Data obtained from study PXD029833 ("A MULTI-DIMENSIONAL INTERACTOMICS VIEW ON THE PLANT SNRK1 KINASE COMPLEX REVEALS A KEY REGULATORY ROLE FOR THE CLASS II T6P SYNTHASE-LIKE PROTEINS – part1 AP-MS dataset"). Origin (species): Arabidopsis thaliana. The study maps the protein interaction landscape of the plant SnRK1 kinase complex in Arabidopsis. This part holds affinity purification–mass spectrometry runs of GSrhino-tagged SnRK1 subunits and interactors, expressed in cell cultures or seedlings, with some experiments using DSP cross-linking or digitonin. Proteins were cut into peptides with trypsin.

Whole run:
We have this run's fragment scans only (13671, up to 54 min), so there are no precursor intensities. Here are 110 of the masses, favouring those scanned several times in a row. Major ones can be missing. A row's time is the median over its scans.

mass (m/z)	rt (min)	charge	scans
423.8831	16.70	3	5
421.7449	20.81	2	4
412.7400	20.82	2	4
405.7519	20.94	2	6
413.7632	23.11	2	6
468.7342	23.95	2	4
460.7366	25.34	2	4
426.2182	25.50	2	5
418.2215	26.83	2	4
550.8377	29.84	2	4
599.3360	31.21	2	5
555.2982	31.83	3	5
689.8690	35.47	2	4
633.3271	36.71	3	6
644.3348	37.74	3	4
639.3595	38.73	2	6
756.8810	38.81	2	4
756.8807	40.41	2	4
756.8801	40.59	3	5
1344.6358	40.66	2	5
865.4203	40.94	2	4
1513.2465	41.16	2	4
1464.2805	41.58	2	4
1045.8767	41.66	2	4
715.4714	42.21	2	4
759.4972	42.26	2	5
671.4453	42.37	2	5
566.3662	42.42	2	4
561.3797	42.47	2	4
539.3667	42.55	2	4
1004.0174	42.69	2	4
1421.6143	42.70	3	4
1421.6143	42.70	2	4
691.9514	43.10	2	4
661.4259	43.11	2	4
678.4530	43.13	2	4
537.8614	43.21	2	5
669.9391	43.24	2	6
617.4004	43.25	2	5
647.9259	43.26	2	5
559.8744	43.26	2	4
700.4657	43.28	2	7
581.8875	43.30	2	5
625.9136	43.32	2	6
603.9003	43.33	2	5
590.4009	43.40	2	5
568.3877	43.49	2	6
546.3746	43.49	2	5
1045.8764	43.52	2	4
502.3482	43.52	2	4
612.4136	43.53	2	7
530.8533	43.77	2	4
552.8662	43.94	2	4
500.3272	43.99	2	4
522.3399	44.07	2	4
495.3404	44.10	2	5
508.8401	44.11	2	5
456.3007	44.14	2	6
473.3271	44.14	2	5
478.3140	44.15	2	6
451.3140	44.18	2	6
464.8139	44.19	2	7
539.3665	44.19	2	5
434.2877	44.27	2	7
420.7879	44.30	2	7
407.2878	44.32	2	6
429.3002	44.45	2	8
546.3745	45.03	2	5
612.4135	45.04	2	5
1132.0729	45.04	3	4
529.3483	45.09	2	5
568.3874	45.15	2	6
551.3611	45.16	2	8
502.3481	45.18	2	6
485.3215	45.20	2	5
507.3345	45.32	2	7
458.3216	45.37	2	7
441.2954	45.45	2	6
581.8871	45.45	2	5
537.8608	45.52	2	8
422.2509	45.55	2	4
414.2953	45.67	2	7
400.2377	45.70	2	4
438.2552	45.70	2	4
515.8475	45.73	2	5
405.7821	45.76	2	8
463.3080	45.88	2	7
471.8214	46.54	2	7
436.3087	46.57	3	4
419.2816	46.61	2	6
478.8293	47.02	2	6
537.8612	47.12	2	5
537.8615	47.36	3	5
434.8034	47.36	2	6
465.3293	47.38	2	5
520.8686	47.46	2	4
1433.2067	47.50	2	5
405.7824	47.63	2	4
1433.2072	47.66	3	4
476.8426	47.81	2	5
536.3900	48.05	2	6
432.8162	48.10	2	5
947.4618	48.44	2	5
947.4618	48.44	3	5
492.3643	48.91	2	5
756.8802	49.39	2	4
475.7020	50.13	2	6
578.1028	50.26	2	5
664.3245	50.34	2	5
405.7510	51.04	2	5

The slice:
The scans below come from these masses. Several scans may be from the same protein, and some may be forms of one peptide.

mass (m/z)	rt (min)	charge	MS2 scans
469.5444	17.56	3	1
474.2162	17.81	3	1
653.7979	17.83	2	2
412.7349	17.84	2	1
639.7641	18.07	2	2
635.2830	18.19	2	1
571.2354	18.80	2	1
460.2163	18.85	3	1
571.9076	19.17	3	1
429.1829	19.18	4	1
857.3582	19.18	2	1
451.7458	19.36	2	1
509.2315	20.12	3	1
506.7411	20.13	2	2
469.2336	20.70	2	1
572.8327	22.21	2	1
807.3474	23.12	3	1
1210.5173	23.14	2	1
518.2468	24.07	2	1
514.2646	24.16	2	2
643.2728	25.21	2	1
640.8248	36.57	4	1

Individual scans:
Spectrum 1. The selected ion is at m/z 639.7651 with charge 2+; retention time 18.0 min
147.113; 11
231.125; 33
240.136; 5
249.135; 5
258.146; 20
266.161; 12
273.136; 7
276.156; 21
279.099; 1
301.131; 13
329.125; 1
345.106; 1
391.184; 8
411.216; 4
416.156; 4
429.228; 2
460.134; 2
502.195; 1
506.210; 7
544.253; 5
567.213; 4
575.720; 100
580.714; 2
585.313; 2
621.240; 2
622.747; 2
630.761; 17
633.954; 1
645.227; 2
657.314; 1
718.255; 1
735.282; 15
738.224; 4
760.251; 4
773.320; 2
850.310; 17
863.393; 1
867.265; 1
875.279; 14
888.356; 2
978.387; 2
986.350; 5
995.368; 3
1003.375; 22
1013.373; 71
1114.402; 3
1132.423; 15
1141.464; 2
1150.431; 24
Suggested sequence: KHYDNDDDEK - 0.99
Source protein: Uncharacterized protein (AXX17_At3g31880, A0A178VBF3)
Assigned peaks:
y(1)+	147.113
b(2)-NH3+	249.135
y(2)-H2O+	258.146
b(2)+	266.161
internal HY-CO	273.136
y(2)+	276.156
internal YD	279.099
internal HY	301.131
internal DND	345.106
y(3)+	391.184
b(3)-H2O+	411.216
internal HYD	416.156
b(3)+	429.228
internal DNDD	460.134
b(8)++	502.195
y(4)+	506.210
b(4)+	544.253
y(9)-NH3++	567.213
y(9)++	575.720
y(5)+	621.240
parent-H2O++	630.761
y(6)-NH3+	718.255
y(6)+	735.282
b(6)+	773.320
y(7)+	850.310
b(7)+	888.356
b(8)-NH3+	986.350
y(8)-H2O+	995.368
b(8)+	1003.375
y(8)+	1013.373
b(9)-H2O+	1114.402
b(9)+	1132.423
y(9)+	1150.431

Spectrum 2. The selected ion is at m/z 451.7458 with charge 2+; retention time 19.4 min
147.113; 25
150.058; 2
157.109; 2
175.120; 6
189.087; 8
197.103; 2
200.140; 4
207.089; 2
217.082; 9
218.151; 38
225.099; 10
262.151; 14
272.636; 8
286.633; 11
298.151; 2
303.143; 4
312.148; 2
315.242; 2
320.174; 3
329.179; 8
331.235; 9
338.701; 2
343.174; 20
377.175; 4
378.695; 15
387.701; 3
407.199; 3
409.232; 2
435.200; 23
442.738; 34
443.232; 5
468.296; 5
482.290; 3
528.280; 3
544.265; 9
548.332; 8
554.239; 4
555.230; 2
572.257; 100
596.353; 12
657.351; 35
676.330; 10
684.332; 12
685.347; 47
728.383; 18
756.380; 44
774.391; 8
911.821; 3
Suggested sequence: YRDHIAK - 0.98
Source protein: Uncharacterized protein (AXX17_At4g03010, A0A178V0R0)
Assigned peaks:
y(1)+	147.113
y(2)-H2O+	200.140
y(2)+	218.151
b(4)++	286.633
b(2)-NH3+	303.143
b(2)+	320.174
y(3)+	331.235
b(5)++	343.174
b(6)++	378.695
a(3)+	407.199
b(3)+	435.200
parent-H2O++	442.738
parent-NH3++	443.232
y(4)+	468.296
a(4)+	544.265
b(4)-NH3+	555.230
b(4)+	572.257
a(5)+	657.351
b(5)+	685.347
a(6)+	728.383
b(6)+	756.380

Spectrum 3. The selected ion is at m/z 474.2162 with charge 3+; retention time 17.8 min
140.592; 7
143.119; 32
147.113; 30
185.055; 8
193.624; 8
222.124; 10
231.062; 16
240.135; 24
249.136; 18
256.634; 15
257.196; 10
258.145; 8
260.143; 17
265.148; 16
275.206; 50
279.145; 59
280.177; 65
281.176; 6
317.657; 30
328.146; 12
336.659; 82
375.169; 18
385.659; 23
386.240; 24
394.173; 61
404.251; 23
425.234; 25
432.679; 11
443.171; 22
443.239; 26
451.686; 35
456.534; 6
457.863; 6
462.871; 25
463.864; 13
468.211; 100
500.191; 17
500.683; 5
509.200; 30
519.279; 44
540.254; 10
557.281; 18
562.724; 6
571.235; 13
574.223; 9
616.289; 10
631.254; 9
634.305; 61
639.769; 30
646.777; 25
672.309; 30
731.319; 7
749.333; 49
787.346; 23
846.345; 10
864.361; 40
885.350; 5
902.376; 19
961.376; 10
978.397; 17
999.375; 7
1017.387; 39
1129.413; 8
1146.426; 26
Suggested sequence: K[+14.0157]HYNDDDDEKK - 0.90
Source protein: Uncharacterized protein (AXX17_At3g31880, A0A178VBF3)
Assigned peaks:
b(2)++	140.592
y(1)+	147.113
y(3)-H2O++	193.624
b(3)++	222.124
internal DD	231.062
internal EK-H2O	240.135
y(2)-H2O+	257.196
internal EK	258.145
y(4)++	260.143
y(2)+	275.206
b(4)++	279.145
b(2)+	280.177
y(5)++	317.657
b(5)-NH3++	328.146
b(5)++	336.659
y(6)++	375.169
b(6)-NH3++	385.659
y(3)-H2O+	386.240
b(6)++	394.173
y(3)+	404.251
b(3)-H2O+	425.234
y(7)++	432.679
b(7)-NH3++	443.171
b(3)+	443.239
b(7)++	451.686
parent-H2O+++	468.211
b(8)-H2O++	500.191
b(8)-NH3++	500.683
b(8)++	509.200
y(4)+	519.279
b(4)-NH3+	540.254
b(4)+	557.281
y(9)-NH3++	562.724
y(9)++	571.235
y(5)-H2O+	616.289
y(10)-NH3++	631.254
y(5)+	634.305
y(10)++	639.769
b(5)+	672.309
y(6)-H2O+	731.319
y(6)+	749.333
b(6)+	787.346
y(7)-H2O+	846.345
y(7)+	864.361
y(8)-NH3+	961.376
y(8)+	978.397
b(8)-H2O+	999.375
b(8)+	1017.387
b(9)-NH3+	1129.413
b(9)+	1146.426

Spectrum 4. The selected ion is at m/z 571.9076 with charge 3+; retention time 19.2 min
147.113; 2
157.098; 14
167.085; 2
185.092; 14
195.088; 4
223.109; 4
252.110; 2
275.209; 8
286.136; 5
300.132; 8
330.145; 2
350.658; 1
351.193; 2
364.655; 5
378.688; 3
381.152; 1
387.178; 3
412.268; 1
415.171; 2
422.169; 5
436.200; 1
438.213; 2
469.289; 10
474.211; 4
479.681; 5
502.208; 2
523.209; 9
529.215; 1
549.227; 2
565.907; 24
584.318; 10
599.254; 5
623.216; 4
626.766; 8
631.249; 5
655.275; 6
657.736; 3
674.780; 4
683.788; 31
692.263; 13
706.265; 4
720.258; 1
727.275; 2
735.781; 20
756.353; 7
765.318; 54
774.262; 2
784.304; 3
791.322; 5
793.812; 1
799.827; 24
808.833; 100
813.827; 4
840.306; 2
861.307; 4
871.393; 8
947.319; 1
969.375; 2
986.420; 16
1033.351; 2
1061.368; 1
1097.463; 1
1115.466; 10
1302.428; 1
Suggested sequence: PSYGGHEDDGDDGHKK - 0.99
Source protein: Uncharacterized protein (AXX17_At3g31880, A0A178VBF3)
Assigned peaks:
y(1)+	147.113
a(2)+	157.098
b(2)+	185.092
internal GH	195.088
internal GGH	252.110
y(2)+	275.209
b(6)++	300.132
b(3)-H2O+	330.145
b(7)++	364.655
y(7)++	378.688
internal GGHE	381.152
y(3)+	412.268
internal YGGH	415.171
b(8)++	422.169
y(8)++	436.200
internal DGHK	438.213
y(4)+	469.289
b(9)++	479.681
y(10)-H2O++	549.227
parent-H2O+++	565.907
y(5)+	584.318
b(6)+	599.254
b(12)++	623.216
y(11)++	626.766
y(12)++	655.275
y(13)-H2O++	674.780
y(13)++	683.788
b(14)++	720.258
y(14)++	765.318
b(15)++	784.304
y(15)-H2O++	799.827
y(15)++	808.833
y(8)+	871.393
y(9)+	986.420
y(10)-H2O+	1097.463
y(10)+	1115.466

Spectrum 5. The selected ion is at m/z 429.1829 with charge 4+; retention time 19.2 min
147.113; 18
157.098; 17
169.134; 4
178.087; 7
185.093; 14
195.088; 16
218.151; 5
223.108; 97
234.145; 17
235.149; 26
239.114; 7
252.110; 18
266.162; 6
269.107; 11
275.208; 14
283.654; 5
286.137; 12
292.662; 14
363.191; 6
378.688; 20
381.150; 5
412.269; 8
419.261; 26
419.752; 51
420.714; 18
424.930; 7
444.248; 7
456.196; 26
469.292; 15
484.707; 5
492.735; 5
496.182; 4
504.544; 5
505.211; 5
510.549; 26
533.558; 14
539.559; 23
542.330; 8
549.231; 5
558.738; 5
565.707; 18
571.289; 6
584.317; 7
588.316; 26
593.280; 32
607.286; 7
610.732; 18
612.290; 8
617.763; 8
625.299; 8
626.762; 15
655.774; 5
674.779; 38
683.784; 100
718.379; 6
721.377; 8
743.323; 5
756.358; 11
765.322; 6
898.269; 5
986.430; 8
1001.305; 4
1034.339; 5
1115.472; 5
Same neutral mass as scan 4, at another charge and at about the same time. Shared peaks include scan 4's y(4)+, y(5)+, y(7)++, y(9)+, y(10)+, y(11)++, y(13)++ and y(14)++.
Suggested sequence: PSYGGHEDDGDDGHKK - 0.99
Source protein: Uncharacterized protein (AXX17_At3g31880, A0A178VBF3)
Assigned peaks:
y(1)+	147.113
a(2)+	157.098
b(2)+	185.093
internal GH	195.088
y(4)++	235.149
internal GGH	252.110
internal HK	266.162
y(2)+	275.208
y(5)-H2O++	283.654
y(5)++	292.662
y(7)++	378.688
y(3)+	412.269
parent-NH3++++	424.930
y(13)+++	456.196
y(4)+	469.292
y(9)-H2O++	484.707
y(14)+++	510.549
y(15)+++	539.559
y(10)-H2O++	549.231
b(11)++	565.707
y(5)+	584.317
y(11)-H2O++	617.763
y(11)++	626.762
y(13)-H2O++	674.779
y(13)++	683.784
y(7)+	756.358
y(14)++	765.322
y(9)+	986.430
y(10)+	1115.472

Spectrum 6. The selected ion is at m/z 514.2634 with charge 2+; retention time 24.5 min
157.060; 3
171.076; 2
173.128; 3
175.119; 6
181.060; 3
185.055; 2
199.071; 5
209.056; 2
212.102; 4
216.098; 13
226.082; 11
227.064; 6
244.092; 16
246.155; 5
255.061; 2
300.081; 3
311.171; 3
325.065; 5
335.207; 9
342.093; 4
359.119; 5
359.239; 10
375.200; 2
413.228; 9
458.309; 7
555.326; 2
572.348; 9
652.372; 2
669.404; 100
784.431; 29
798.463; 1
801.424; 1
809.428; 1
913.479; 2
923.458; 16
Suggested sequence: NEDPNVLAR - 0.99
Source protein: Small ribosomal subunit protein mS33 (C24_LOCUS24522, A0A5S9YBM0)
Assigned peaks:
y(1)+	175.119
internal PN	212.102
a(2)+	216.098
b(2)-H2O+	226.082
b(2)-NH3+	227.064
b(2)+	244.092
y(2)+	246.155
internal PNV	311.171
y(6)++	335.207
b(3)-NH3+	342.093
b(3)+	359.119
y(3)+	359.239
y(4)+	458.309
y(5)-NH3+	555.326
y(5)+	572.348
y(6)-NH3+	652.372
y(6)+	669.404
y(7)+	784.431
y(8)+	913.479

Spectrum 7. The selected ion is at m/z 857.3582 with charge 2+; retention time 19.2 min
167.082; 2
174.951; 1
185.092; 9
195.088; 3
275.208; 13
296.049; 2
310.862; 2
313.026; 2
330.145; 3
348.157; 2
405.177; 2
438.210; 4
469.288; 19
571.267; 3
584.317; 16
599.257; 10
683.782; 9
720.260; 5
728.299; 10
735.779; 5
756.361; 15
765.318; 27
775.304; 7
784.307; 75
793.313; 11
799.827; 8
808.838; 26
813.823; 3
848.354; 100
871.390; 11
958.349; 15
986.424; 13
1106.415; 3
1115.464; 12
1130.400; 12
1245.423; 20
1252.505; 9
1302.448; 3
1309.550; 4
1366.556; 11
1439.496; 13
The same neutral mass as scan 5, in a different charge state and at about the same time. The peaks in common include scan 5's y(2)+, y(4)+, y(5)+, y(7)+, y(9)+, y(10)+, y(13)++ and y(14)++.
Suggested sequence: PSYGGHEDDGDDGHKK - 0.99
Source protein: Uncharacterized protein (AXX17_At3g31880, A0A178VBF3)
Assigned peaks:
b(2)-H2O+	167.082
b(2)+	185.092
internal GH	195.088
y(2)+	275.208
b(3)-H2O+	330.145
b(3)+	348.157
b(4)+	405.177
internal DGHK	438.210
y(4)+	469.288
y(5)+	584.317
b(6)+	599.257
y(13)++	683.782
b(14)++	720.260
b(7)+	728.299
y(7)+	756.361
y(14)++	765.318
b(15)-H2O++	775.304
b(15)++	784.307
y(15)-H2O++	799.827
y(15)++	808.838
parent-H2O++	848.354
y(8)+	871.390
b(9)+	958.349
y(9)+	986.424
y(10)+	1115.464
b(11)+	1130.400
b(12)+	1245.423
y(11)+	1252.505
b(13)+	1302.448
y(12)+	1309.550
y(13)+	1366.556
b(14)+	1439.496

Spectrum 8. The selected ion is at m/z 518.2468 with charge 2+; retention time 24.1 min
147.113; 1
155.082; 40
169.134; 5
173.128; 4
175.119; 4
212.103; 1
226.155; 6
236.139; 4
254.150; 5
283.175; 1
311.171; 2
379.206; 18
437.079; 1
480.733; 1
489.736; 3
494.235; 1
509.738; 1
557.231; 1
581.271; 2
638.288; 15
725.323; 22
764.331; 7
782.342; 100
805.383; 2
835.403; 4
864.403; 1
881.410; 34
Suggested sequence: GPVGSGSDFGR - 0.99
Source protein: Uncharacterized protein (AXX17_At3g31880, A0A178VBF3)
Assigned peaks:
b(2)+	155.082
y(1)+	175.119
a(3)+	226.155
b(3)-H2O+	236.139
b(3)+	254.150
a(4)+	283.175
b(4)+	311.171
y(3)+	379.206
y(10)-H2O++	480.733
y(10)++	489.736
y(4)+	494.235
parent-NH3++	509.738
y(5)+	581.271
y(6)+	638.288
y(7)+	725.323
y(8)-H2O+	764.331
y(8)+	782.342
y(9)+	881.410

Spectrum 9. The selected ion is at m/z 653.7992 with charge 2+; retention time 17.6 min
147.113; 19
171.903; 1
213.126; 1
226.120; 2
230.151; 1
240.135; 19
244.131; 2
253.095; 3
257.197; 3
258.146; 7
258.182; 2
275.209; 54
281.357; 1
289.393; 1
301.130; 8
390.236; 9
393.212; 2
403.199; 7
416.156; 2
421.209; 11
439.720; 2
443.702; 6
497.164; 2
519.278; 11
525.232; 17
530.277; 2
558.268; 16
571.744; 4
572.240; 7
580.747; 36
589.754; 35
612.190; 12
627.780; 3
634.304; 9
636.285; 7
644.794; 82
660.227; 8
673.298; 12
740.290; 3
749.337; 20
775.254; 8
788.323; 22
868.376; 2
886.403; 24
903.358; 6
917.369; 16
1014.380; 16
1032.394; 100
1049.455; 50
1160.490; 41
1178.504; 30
Suggested sequence: KEYHDDEDKK - 0.99
Source protein: Uncharacterized protein (AXX17_At3g31880, A0A178VBF3)
Assigned peaks:
y(1)+	147.113
a(2)+	230.151
b(2)-H2O+	240.135
internal DK	244.131
internal HD	253.095
y(2)-H2O+	257.197
b(2)+	258.146
y(2)-NH3+	258.182
y(2)+	275.209
internal YH	301.130
y(3)+	390.236
a(3)+	393.212
b(3)-H2O+	403.199
internal YHD	416.156
b(3)+	421.209
y(7)++	443.702
internal HDDE	497.164
y(4)+	519.278
y(8)++	525.232
a(4)+	530.277
b(4)+	558.268
b(9)-H2O++	571.744
b(9)-NH3++	572.240
b(9)++	580.747
y(9)++	589.754
y(5)+	634.304
parent-H2O++	644.794
b(5)+	673.298
y(6)+	749.337
b(6)+	788.323
y(7)-H2O+	868.376
y(7)+	886.403
b(7)+	917.369
b(8)-H2O+	1014.380
b(8)+	1032.394
y(8)+	1049.455
b(9)+	1160.490
y(9)+	1178.504

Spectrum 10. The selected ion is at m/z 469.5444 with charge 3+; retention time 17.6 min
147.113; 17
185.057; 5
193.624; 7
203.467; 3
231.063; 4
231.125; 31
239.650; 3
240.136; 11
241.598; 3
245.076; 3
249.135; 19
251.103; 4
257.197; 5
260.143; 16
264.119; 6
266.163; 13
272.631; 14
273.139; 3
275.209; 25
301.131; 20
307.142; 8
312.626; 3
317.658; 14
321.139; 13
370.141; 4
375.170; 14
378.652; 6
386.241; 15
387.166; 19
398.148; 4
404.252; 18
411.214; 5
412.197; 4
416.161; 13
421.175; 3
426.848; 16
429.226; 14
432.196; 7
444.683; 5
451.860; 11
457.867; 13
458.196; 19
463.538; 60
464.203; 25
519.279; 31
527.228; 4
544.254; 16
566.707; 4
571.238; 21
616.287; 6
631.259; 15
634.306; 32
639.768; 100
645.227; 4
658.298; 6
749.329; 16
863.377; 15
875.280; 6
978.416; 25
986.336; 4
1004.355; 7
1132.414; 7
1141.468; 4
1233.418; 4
Relative to scan 1, the neutral mass is about 128.10 Da heavier. The peaks in common include scan 1's b(2)+, b(3)+, b(4)+, b(9)+ and y(1)+. Shifted by that mass: that scan's y(2)+ to 404.252 (y(3)+ here), y(3)+ to 519.279 (y(4)+ here), y(4)+ to 634.306 (y(5)+ here), y(5)+ to 749.329 (y(6)+ here), y(6)+ to 863.377 (y(7)+ here).
Suggested sequence: KHYDNDDDEKK - 0.99
Source protein: Uncharacterized protein (AXX17_At3g31880, A0A178VBF3)
Assigned peaks:
y(1)+	147.113
y(3)-H2O++	193.624
internal DD	231.063
internal DE	245.076
b(2)-NH3+	249.135
y(2)-H2O+	257.197
y(4)++	260.143
b(4)-NH3++	264.119
b(2)+	266.163
b(4)++	272.631
y(2)+	275.209
internal HY	301.131
y(5)++	317.658
b(5)-NH3++	321.139
y(6)++	375.170
b(6)-NH3++	378.652
y(3)-H2O+	386.241
b(6)++	387.166
y(3)+	404.252
b(3)-H2O+	411.214
b(3)-NH3+	412.197
internal HYD	416.161
y(10)+++	426.848
b(3)+	429.226
y(7)++	432.196
b(7)++	444.683
parent-H2O+++	463.538
y(4)+	519.279
b(4)-NH3+	527.228
b(4)+	544.254
y(9)++	571.238
y(10)-NH3++	631.259
y(5)+	634.306
y(10)++	639.768
b(5)+	658.298
y(6)+	749.329
y(7)+	863.377
b(9)+	1132.414
y(9)+	1141.468

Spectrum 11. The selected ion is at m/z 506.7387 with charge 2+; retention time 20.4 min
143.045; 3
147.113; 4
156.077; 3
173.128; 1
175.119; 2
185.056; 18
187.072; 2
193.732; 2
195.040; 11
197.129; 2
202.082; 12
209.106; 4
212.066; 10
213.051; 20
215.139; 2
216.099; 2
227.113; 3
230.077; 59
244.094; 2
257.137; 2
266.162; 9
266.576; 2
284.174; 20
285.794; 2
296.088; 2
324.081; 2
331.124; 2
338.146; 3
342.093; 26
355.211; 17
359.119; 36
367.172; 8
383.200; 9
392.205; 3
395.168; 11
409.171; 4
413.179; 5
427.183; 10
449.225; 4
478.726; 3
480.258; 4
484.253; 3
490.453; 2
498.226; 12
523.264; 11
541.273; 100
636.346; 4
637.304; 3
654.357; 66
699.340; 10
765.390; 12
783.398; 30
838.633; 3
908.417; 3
Suggested sequence: DNELGEAHK - 0.99
Source protein: Uncharacterized protein (AXX17_At4g03010, A0A178V0R0)
Assigned peaks:
y(1)+	147.113
internal GE	187.072
a(2)+	202.082
internal AH	209.106
b(2)-H2O+	212.066
b(2)-NH3+	213.051
internal NE-CO	216.099
b(2)+	230.077
internal NE	244.094
y(2)-H2O+	266.162
y(2)+	284.174
a(3)+	331.124
internal EAH	338.146
b(3)-NH3+	342.093
y(3)+	355.211
b(3)+	359.119
y(7)-H2O++	383.200
y(7)++	392.205
internal GEAH	395.168
y(8)++	449.225
y(4)+	484.253
parent-NH3++	498.226
y(5)-H2O+	523.264
y(5)+	541.273
y(6)-H2O+	636.346
y(6)+	654.357
y(7)-H2O+	765.390
y(7)+	783.398

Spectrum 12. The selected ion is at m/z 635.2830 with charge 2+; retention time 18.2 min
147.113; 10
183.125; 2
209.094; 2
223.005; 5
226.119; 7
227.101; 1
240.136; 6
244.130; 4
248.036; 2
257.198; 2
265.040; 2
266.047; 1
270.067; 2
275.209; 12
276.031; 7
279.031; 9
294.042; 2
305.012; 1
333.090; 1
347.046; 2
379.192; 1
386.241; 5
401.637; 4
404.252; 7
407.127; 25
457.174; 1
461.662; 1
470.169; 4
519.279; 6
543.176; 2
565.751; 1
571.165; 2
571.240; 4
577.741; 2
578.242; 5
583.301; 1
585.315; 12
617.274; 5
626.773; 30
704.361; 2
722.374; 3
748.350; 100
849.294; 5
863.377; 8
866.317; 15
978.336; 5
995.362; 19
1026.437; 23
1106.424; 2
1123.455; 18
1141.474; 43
Suggested sequence: KDYNDDDEKK - 0.98
Source protein: Uncharacterized protein (AXX17_At3g31880, A0A178VBF3)
Assigned peaks:
y(1)+	147.113
b(2)-H2O+	226.119
b(2)-NH3+	227.101
b(2)+	244.130
y(2)-H2O+	257.198
y(2)+	275.209
y(3)-H2O+	386.241
y(3)+	404.252
y(4)+	519.279
y(9)++	571.240
y(5)-NH3+	617.274
parent-NH3++	626.773
b(7)-NH3+	849.294
y(7)+	863.377
b(7)+	866.317
b(8)-NH3+	978.336
b(8)+	995.362
y(8)+	1026.437
b(9)-NH3+	1106.424
b(9)+	1123.455
y(9)+	1141.474

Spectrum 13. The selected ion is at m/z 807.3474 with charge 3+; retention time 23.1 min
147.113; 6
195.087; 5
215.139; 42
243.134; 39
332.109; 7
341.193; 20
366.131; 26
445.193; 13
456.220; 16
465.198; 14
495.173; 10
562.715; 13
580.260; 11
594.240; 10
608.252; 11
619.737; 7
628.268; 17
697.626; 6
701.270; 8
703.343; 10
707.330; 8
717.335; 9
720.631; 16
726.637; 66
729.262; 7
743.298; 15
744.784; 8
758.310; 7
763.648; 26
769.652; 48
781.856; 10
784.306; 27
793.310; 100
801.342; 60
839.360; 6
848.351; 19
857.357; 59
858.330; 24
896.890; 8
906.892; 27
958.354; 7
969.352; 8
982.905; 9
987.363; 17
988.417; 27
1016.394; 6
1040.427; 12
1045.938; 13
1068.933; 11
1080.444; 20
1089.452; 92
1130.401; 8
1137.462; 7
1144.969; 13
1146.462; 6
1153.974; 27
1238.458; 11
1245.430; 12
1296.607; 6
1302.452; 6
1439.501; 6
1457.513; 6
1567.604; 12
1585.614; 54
Suggested sequence: IESDYVKPSYGGHEDDGDDGHK - 0.99
Source protein: Uncharacterized protein (AXX17_At3g31880, A0A178VBF3)
Assigned peaks:
y(1)+	147.113
internal GH	195.087
a(2)+	215.139
b(2)+	243.134
internal ESD	332.109
y(3)+	341.193
internal SDY	366.131
b(4)+	445.193
y(4)+	456.220
internal SDYV	465.198
internal ESDY	495.173
y(10)++	562.715
a(5)+	580.260
b(5)+	608.252
y(12)++	619.737
y(6)+	628.268
y(19)+++	697.626
y(13)++	701.270
b(6)+	707.330
b(13)++	717.335
y(20)+++	726.637
y(7)+	743.298
y(14)++	744.784
y(21)+++	769.652
b(14)++	781.856
y(15)-H2O++	784.306
y(15)++	793.310
parent-H2O+++	801.342
y(16)-H2O++	848.351
y(16)++	857.357
y(8)+	858.330
b(16)++	896.890
y(17)++	906.892
y(9)-H2O+	969.352
b(18)++	982.905
y(9)+	987.363
y(18)++	988.417
b(19)++	1040.427
y(19)++	1045.938
b(20)++	1068.933
y(20)-H2O++	1080.444
y(20)++	1089.452
b(21)++	1137.462
y(21)-H2O++	1144.969
y(21)++	1153.974
y(12)+	1238.458
b(12)+	1296.607
y(15)-H2O+	1567.604
y(15)+	1585.614

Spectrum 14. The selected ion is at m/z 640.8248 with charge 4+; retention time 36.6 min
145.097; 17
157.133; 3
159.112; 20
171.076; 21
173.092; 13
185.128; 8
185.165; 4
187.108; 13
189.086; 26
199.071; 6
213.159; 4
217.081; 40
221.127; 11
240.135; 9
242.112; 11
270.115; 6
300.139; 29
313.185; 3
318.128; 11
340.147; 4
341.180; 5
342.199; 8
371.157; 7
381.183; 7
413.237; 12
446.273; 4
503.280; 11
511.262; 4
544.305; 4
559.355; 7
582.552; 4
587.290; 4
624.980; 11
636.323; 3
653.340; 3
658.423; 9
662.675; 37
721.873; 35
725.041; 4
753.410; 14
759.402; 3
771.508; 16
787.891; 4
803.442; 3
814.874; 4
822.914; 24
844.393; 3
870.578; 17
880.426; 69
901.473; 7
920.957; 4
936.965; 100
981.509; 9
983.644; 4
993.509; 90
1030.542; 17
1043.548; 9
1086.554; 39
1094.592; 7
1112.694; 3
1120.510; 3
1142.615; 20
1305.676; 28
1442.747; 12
Suggested sequence: TDTASVLLDAMHYIEFLHEQVK - 0.99
Source protein: Transcription factor bHLH153 (BHLH153, Q7XJU2)
Assigned peaks:
internal TA-CO	145.097
internal SV-CO	159.112
internal TA	173.092
internal VL-CO	185.165
internal SV	187.108
a(2)+	189.086
b(2)-H2O+	199.071
internal VL	213.159
b(2)+	217.081
b(3)+	318.128
internal LLD	342.199
b(4)-H2O+	371.157
internal LLDA	413.237
y(4)+	503.280
y(14)+++	587.290
y(15)+++	624.980
parent-H2O++++	636.323
y(10)++	653.340
y(16)+++	662.675
y(11)++	721.873
y(13)++	822.914
y(14)++	880.426
y(15)++	936.965
y(16)++	993.509
y(18)++	1086.554
y(9)+	1142.615
y(10)+	1305.676
y(11)+	1442.747

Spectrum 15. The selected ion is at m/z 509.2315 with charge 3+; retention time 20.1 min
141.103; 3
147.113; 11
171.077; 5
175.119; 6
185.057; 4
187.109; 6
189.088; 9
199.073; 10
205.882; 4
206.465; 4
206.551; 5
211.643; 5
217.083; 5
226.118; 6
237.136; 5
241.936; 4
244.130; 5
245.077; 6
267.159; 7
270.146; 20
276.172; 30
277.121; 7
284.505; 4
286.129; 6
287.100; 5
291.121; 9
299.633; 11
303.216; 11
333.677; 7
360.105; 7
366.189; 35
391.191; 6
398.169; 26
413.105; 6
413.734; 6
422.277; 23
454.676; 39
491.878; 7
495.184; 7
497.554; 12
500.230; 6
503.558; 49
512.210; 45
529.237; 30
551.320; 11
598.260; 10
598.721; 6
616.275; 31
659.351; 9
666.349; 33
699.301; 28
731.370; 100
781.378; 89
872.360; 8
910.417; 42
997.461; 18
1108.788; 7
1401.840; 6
Suggested sequence: KDGNNSEDDEFKK - 0.99
Source protein: Uncharacterized protein (AXX17_At3g31880, A0A178VBF3)
Assigned peaks:
y(1)+	147.113
internal SE-CO	189.088
internal SE-H2O	199.073
y(3)++	211.643
internal SE	217.083
b(2)-H2O+	226.118
b(2)+	244.130
internal ED	245.077
y(4)-H2O++	267.159
internal FK	276.172
internal EF	277.121
internal DGN	287.100
b(6)-H2O++	299.633
y(5)++	333.677
internal EDD	360.105
y(6)++	391.191
b(4)-NH3+	398.169
y(3)+	422.277
parent-NH3+++	503.558
b(5)-NH3+	512.210
b(5)+	529.237
y(4)+	551.320
b(6)-H2O+	598.260
b(6)+	616.275
y(5)+	666.349
y(12)++	699.301
y(6)+	781.378
y(7)+	910.417
y(8)+	997.461

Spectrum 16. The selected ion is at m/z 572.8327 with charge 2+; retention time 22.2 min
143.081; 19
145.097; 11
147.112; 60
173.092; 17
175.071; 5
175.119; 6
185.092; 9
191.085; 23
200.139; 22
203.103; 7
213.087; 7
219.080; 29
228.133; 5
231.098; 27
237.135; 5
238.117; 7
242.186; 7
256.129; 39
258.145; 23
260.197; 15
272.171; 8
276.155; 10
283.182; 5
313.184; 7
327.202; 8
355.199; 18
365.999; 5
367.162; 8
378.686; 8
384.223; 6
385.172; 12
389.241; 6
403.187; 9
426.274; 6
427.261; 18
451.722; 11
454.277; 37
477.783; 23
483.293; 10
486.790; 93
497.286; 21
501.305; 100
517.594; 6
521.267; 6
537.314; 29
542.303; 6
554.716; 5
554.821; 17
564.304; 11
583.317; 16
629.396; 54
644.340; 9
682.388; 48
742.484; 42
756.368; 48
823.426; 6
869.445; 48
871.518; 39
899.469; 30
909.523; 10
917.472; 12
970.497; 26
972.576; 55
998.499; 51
Suggested sequence: ATTELKPSAVK - 0.99
Source protein: hypothetical protein (AT9943_LOCUS9299, A0A7G2EFV0)
Assigned peaks:
a(2)+	145.097
y(1)+	147.112
b(2)+	173.092
internal PS	185.092
internal TT	203.103
internal TE-H2O	213.087
internal TE	231.098
internal LK	242.186
b(3)-H2O+	256.129
internal SAV	258.145
internal PSAV	355.199
internal KPSA	384.223
b(4)-H2O+	385.172
b(4)+	403.187
internal LKPS	426.274
y(8)-H2O++	427.261
y(9)-H2O++	477.783
y(5)-H2O+	483.293
y(9)++	486.790
y(5)+	501.305
y(10)++	537.314
y(6)+	629.396
y(7)+	742.484
y(8)+	871.518
b(9)+	899.469
y(9)+	972.576

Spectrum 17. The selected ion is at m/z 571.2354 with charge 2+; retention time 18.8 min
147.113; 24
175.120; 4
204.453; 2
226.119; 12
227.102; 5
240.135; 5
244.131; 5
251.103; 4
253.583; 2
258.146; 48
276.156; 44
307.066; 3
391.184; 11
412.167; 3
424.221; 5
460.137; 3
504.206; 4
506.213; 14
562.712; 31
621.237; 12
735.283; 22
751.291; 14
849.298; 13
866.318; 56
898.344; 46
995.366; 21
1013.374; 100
Compared with scan 12, the neutral mass is about 128.10 Da lighter. The peaks in common include that scan's b(2)+, b(7)+, b(8)+ and y(1)+. Shifted by that mass: scan 12's y(3)+ to 276.156 (y(2)+ here), y(4)+ to 391.184 (y(3)+ here), y(7)+ to 735.283 (y(6)+ here), y(8)+ to 898.344 (y(7)+ here), y(9)+ to 1013.374 (y(8)+ here).
Suggested sequence: KDYNDDDEK - 0.99
Source protein: Uncharacterized protein (AXX17_At3g31880, A0A178VBF3)
Assigned peaks:
y(1)+	147.113
b(2)-H2O+	226.119
b(2)-NH3+	227.102
b(2)+	244.131
y(2)-H2O+	258.146
y(2)+	276.156
y(3)+	391.184
b(4)-NH3+	504.206
y(4)+	506.213
y(5)+	621.237
y(6)+	735.283
b(6)+	751.291
b(7)-NH3+	849.298
b(7)+	866.318
y(7)+	898.344
b(8)+	995.366
y(8)+	1013.374

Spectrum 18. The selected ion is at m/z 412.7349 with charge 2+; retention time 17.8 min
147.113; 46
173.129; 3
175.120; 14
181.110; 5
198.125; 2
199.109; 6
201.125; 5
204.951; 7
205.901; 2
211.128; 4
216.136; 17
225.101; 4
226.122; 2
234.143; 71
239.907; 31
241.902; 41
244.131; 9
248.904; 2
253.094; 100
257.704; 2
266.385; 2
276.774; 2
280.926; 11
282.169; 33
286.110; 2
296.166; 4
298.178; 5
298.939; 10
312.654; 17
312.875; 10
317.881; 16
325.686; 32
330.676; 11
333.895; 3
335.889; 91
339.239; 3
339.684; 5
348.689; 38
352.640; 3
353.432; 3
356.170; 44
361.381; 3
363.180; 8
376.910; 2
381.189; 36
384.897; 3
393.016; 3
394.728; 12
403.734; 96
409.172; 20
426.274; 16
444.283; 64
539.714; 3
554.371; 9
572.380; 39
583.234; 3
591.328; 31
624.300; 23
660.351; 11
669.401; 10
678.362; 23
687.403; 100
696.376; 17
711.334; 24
Suggested sequence: HDKPLSK - 0.98
Source protein: DEAD-box ATP-dependent RNA helicase 16 (RH16, Q9SW44)
Assigned peaks:
y(1)+	147.113
internal LS-CO	173.129
internal LS	201.125
y(2)-H2O+	216.136
a(2)+	225.101
y(2)+	234.143
internal DK	244.131
b(2)+	253.094
b(5)++	296.166
internal PLS	298.178
b(6)-H2O++	330.676
internal KPL	339.239
b(6)++	339.684
b(3)-H2O+	363.180
b(3)+	381.189
parent-H2O++	403.734
y(4)-H2O+	426.274
y(4)+	444.283
y(5)-H2O+	554.371
y(5)+	572.380
b(5)+	591.328
b(6)-H2O+	660.351
y(6)-H2O+	669.401
b(6)+	678.362
y(6)+	687.403

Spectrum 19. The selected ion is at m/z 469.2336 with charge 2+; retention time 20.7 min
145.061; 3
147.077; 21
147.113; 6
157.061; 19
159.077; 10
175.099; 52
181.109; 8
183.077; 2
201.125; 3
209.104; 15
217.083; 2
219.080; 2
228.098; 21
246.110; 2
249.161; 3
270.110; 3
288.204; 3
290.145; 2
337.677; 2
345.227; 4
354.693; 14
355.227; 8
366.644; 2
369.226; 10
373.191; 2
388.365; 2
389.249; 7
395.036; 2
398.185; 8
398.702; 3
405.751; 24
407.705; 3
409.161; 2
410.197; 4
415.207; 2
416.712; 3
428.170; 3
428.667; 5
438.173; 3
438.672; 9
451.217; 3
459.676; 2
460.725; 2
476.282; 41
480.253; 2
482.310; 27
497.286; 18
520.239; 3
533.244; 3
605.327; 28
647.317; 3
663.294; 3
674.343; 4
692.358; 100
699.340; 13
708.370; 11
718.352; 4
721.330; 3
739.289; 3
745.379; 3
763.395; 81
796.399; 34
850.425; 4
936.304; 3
Suggested sequence: SSASESTLR - 0.99
Source protein: E3 ubiquitin-protein ligase HAKAI homolog (HAKAI, Q9LFC0)
Assigned peaks:
a(2)+	147.077
b(2)-H2O+	157.061
internal SA	159.077
internal SE	217.083
b(3)-H2O+	228.098
b(3)+	246.110
y(2)+	288.204
y(6)-H2O++	337.677
y(7)-H2O++	373.191
y(3)+	389.249
y(8)-H2O++	416.712
parent-NH3++	460.725
y(4)+	476.282
y(5)+	605.327
y(6)-H2O+	674.343
y(6)+	692.358
y(7)-H2O+	745.379
y(7)+	763.395
y(8)+	850.425

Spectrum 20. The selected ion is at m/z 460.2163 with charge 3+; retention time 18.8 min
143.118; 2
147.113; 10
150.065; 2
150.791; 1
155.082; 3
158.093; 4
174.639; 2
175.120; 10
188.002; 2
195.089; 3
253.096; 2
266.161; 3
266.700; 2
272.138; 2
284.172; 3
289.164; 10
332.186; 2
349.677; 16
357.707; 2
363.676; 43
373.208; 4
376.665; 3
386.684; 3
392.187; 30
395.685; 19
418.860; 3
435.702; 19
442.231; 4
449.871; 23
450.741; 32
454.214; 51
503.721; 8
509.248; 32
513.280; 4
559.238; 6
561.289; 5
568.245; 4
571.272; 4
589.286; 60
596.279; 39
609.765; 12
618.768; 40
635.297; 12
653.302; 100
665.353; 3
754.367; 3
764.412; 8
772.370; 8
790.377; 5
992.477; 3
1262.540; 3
Suggested sequence: K[+14.0157]TESEHGSGYGGR - 0.90
Source protein: Uncharacterized protein (AXX17_At3g31880, A0A178VBF3)
Assigned peaks:
y(1)-NH3+	158.093
y(1)+	175.120
internal HG	195.089
y(3)-NH3+	272.138
y(3)+	289.164
b(6)++	363.676
b(3)+	373.208
b(7)++	392.187
y(8)++	395.685
b(8)++	435.702
b(4)-H2O+	442.231
parent-H2O+++	454.214
y(10)++	503.721
y(5)+	509.248
y(11)-H2O++	559.238
a(5)+	561.289
y(11)++	568.245
b(5)-H2O+	571.272
b(5)+	589.286
y(6)+	596.279
y(12)-H2O++	609.765
y(12)++	618.768
y(7)-H2O+	635.297
y(7)+	653.302

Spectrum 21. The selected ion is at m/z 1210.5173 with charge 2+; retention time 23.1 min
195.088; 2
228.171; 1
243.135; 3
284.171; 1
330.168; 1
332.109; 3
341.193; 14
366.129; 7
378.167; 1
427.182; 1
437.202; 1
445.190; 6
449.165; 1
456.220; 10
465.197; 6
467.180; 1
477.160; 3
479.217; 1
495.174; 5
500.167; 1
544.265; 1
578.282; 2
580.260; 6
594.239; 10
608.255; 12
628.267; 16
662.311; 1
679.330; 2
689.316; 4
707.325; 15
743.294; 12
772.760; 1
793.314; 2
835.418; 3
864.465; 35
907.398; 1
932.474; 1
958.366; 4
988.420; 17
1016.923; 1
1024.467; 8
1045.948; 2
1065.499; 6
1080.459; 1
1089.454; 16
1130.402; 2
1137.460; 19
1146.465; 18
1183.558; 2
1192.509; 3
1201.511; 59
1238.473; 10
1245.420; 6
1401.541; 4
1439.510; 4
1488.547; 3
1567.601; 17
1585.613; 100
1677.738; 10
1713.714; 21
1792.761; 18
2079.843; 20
The same neutral mass as scan 13, at another charge and at about the same time. Shared peaks include that scan's y(6)+, y(7)+, y(12)+, y(15)+, y(15)++, y(18)++, y(19)++ and y(20)++.
Suggested sequence: IESDYVKPSYGGHEDDGDDGHK - 0.99
Source protein: Uncharacterized protein (AXX17_At3g31880, A0A178VBF3)
Assigned peaks:
internal GH	195.088
internal VK	228.171
b(2)+	243.135
y(2)+	284.171
b(3)+	330.168
internal ESD	332.109
y(3)+	341.193
internal SDY	366.129
internal DYV	378.167
b(4)-H2O+	427.182
b(4)+	445.190
y(4)+	456.220
internal SDYV	465.197
internal ESDY	495.174
a(5)+	580.260
b(5)+	608.255
y(6)+	628.267
a(6)+	679.330
b(6)-H2O+	689.316
b(6)+	707.325
y(7)+	743.294
y(15)++	793.314
b(7)+	835.418
b(8)+	932.474
y(18)++	988.420
y(19)++	1045.948
y(20)-H2O++	1080.459
y(20)++	1089.454
b(21)++	1137.460
parent-H2O++	1201.511
y(12)+	1238.473
y(13)+	1401.541
y(14)+	1488.547
y(15)-H2O+	1567.601
y(15)+	1585.613
b(15)+	1677.738
y(16)+	1713.714
b(16)+	1792.761
b(19)+	2079.843

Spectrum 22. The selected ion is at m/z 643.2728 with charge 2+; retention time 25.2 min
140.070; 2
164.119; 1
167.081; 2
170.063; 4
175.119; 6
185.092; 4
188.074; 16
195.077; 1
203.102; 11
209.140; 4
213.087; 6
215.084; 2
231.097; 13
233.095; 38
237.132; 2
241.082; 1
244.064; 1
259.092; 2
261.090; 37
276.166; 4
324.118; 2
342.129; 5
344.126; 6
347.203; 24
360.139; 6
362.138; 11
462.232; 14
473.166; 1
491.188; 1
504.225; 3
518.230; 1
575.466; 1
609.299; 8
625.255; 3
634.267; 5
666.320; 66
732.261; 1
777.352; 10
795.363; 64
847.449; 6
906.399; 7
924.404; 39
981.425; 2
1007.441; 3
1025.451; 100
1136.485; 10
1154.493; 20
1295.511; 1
Suggested sequence: METEEGFDATR - 0.99
Source protein: Protein transport protein SEC23 B (SEC23B, Q8H0S3) (or a close relative)
Assigned peaks:
y(1)+	175.119
internal ET-CO	203.102
internal ET-H2O	213.087
internal ET	231.097
a(2)+	233.095
internal EE-H2O	241.082
internal EE	259.092
b(2)+	261.090
y(2)+	276.166
internal ETE-H2O	342.129
b(3)-H2O+	344.126
y(3)+	347.203
internal ETE	360.139
b(3)+	362.138
y(4)+	462.232
b(4)-H2O+	473.166
y(9)-H2O++	504.225
y(5)+	609.299
parent-H2O++	634.267
y(6)+	666.320
y(7)-H2O+	777.352
y(7)+	795.363
y(8)-H2O+	906.399
y(8)+	924.404
y(9)-H2O+	1007.441
y(9)+	1025.451
y(10)-H2O+	1136.485
y(10)+	1154.493

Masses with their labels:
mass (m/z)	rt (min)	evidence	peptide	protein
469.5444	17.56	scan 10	KHYDNDDDEKK	Uncharacterized protein (A0A178VBF3)
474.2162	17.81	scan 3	K[+14.0157]HYNDDDDEKK	Uncharacterized protein (A0A178VBF3)
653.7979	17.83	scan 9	KEYHDDEDKK	Uncharacterized protein (A0A178VBF3)
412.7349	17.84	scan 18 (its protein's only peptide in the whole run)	HDKPLSK	RH16 (rests on one peptide)
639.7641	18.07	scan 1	KHYDNDDDEK	Uncharacterized protein (A0A178VBF3)
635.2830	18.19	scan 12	KDYNDDDEKK	Uncharacterized protein (A0A178VBF3)
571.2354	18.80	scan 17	KDYNDDDEK	Uncharacterized protein (A0A178VBF3)
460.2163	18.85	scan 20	K[+14.0157]TESEHGSGYGGR	Uncharacterized protein (A0A178VBF3)
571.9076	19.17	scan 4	PSYGGHEDDGDDGHKK	Uncharacterized protein (A0A178VBF3)
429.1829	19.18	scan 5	PSYGGHEDDGDDGHKK	Uncharacterized protein (A0A178VBF3)
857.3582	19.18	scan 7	PSYGGHEDDGDDGHKK	Uncharacterized protein (A0A178VBF3)
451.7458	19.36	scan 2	YRDHIAK	Uncharacterized protein (A0A178V0R0)
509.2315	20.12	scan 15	KDGNNSEDDEFKK	Uncharacterized protein (A0A178VBF3)
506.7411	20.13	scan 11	DNELGEAHK	Uncharacterized protein (A0A178V0R0)
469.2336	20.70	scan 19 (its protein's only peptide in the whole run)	SSASESTLR	HAKAI (rests on one peptide)
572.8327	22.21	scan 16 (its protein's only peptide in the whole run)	ATTELKPSAVK	hypothetical protein (A0A7G2EFV0) (rests on one peptide)
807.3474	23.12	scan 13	IESDYVKPSYGGHEDDGDDGHK	Uncharacterized protein (A0A178VBF3)
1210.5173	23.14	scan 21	IESDYVKPSYGGHEDDGDDGHK	Uncharacterized protein (A0A178VBF3)
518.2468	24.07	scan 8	GPVGSGSDFGR	Uncharacterized protein (A0A178VBF3)
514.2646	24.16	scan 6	NEDPNVLAR	Small ribosomal subunit protein mS33 (A0A5S9YBM0)
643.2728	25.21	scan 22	METEEGFDATR	SEC23B (or a close relative)
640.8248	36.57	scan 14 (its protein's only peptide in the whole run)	TDTASVLLDAMHYIEFLHEQVK	BHLH153 (rests on one peptide)

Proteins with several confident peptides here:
- Scans 1, 3, 4, 5, 7, 8, 9, 10, 12, 13, 15, 17, 20 and 21: 11 peptides of Uncharacterized protein (AXX17_At3g31880, A0A178VBF3). These scans cover residues 86-96, 113-148, 174-186, 210-219, 222-232, 266-275 and 278-288 of its 312 residues.
- Scans 2 and 11: 2 peptides of Uncharacterized protein (AXX17_At4g03010, A0A178V0R0). These scans cover residues 274-282 and 302-308 of its 855 residues.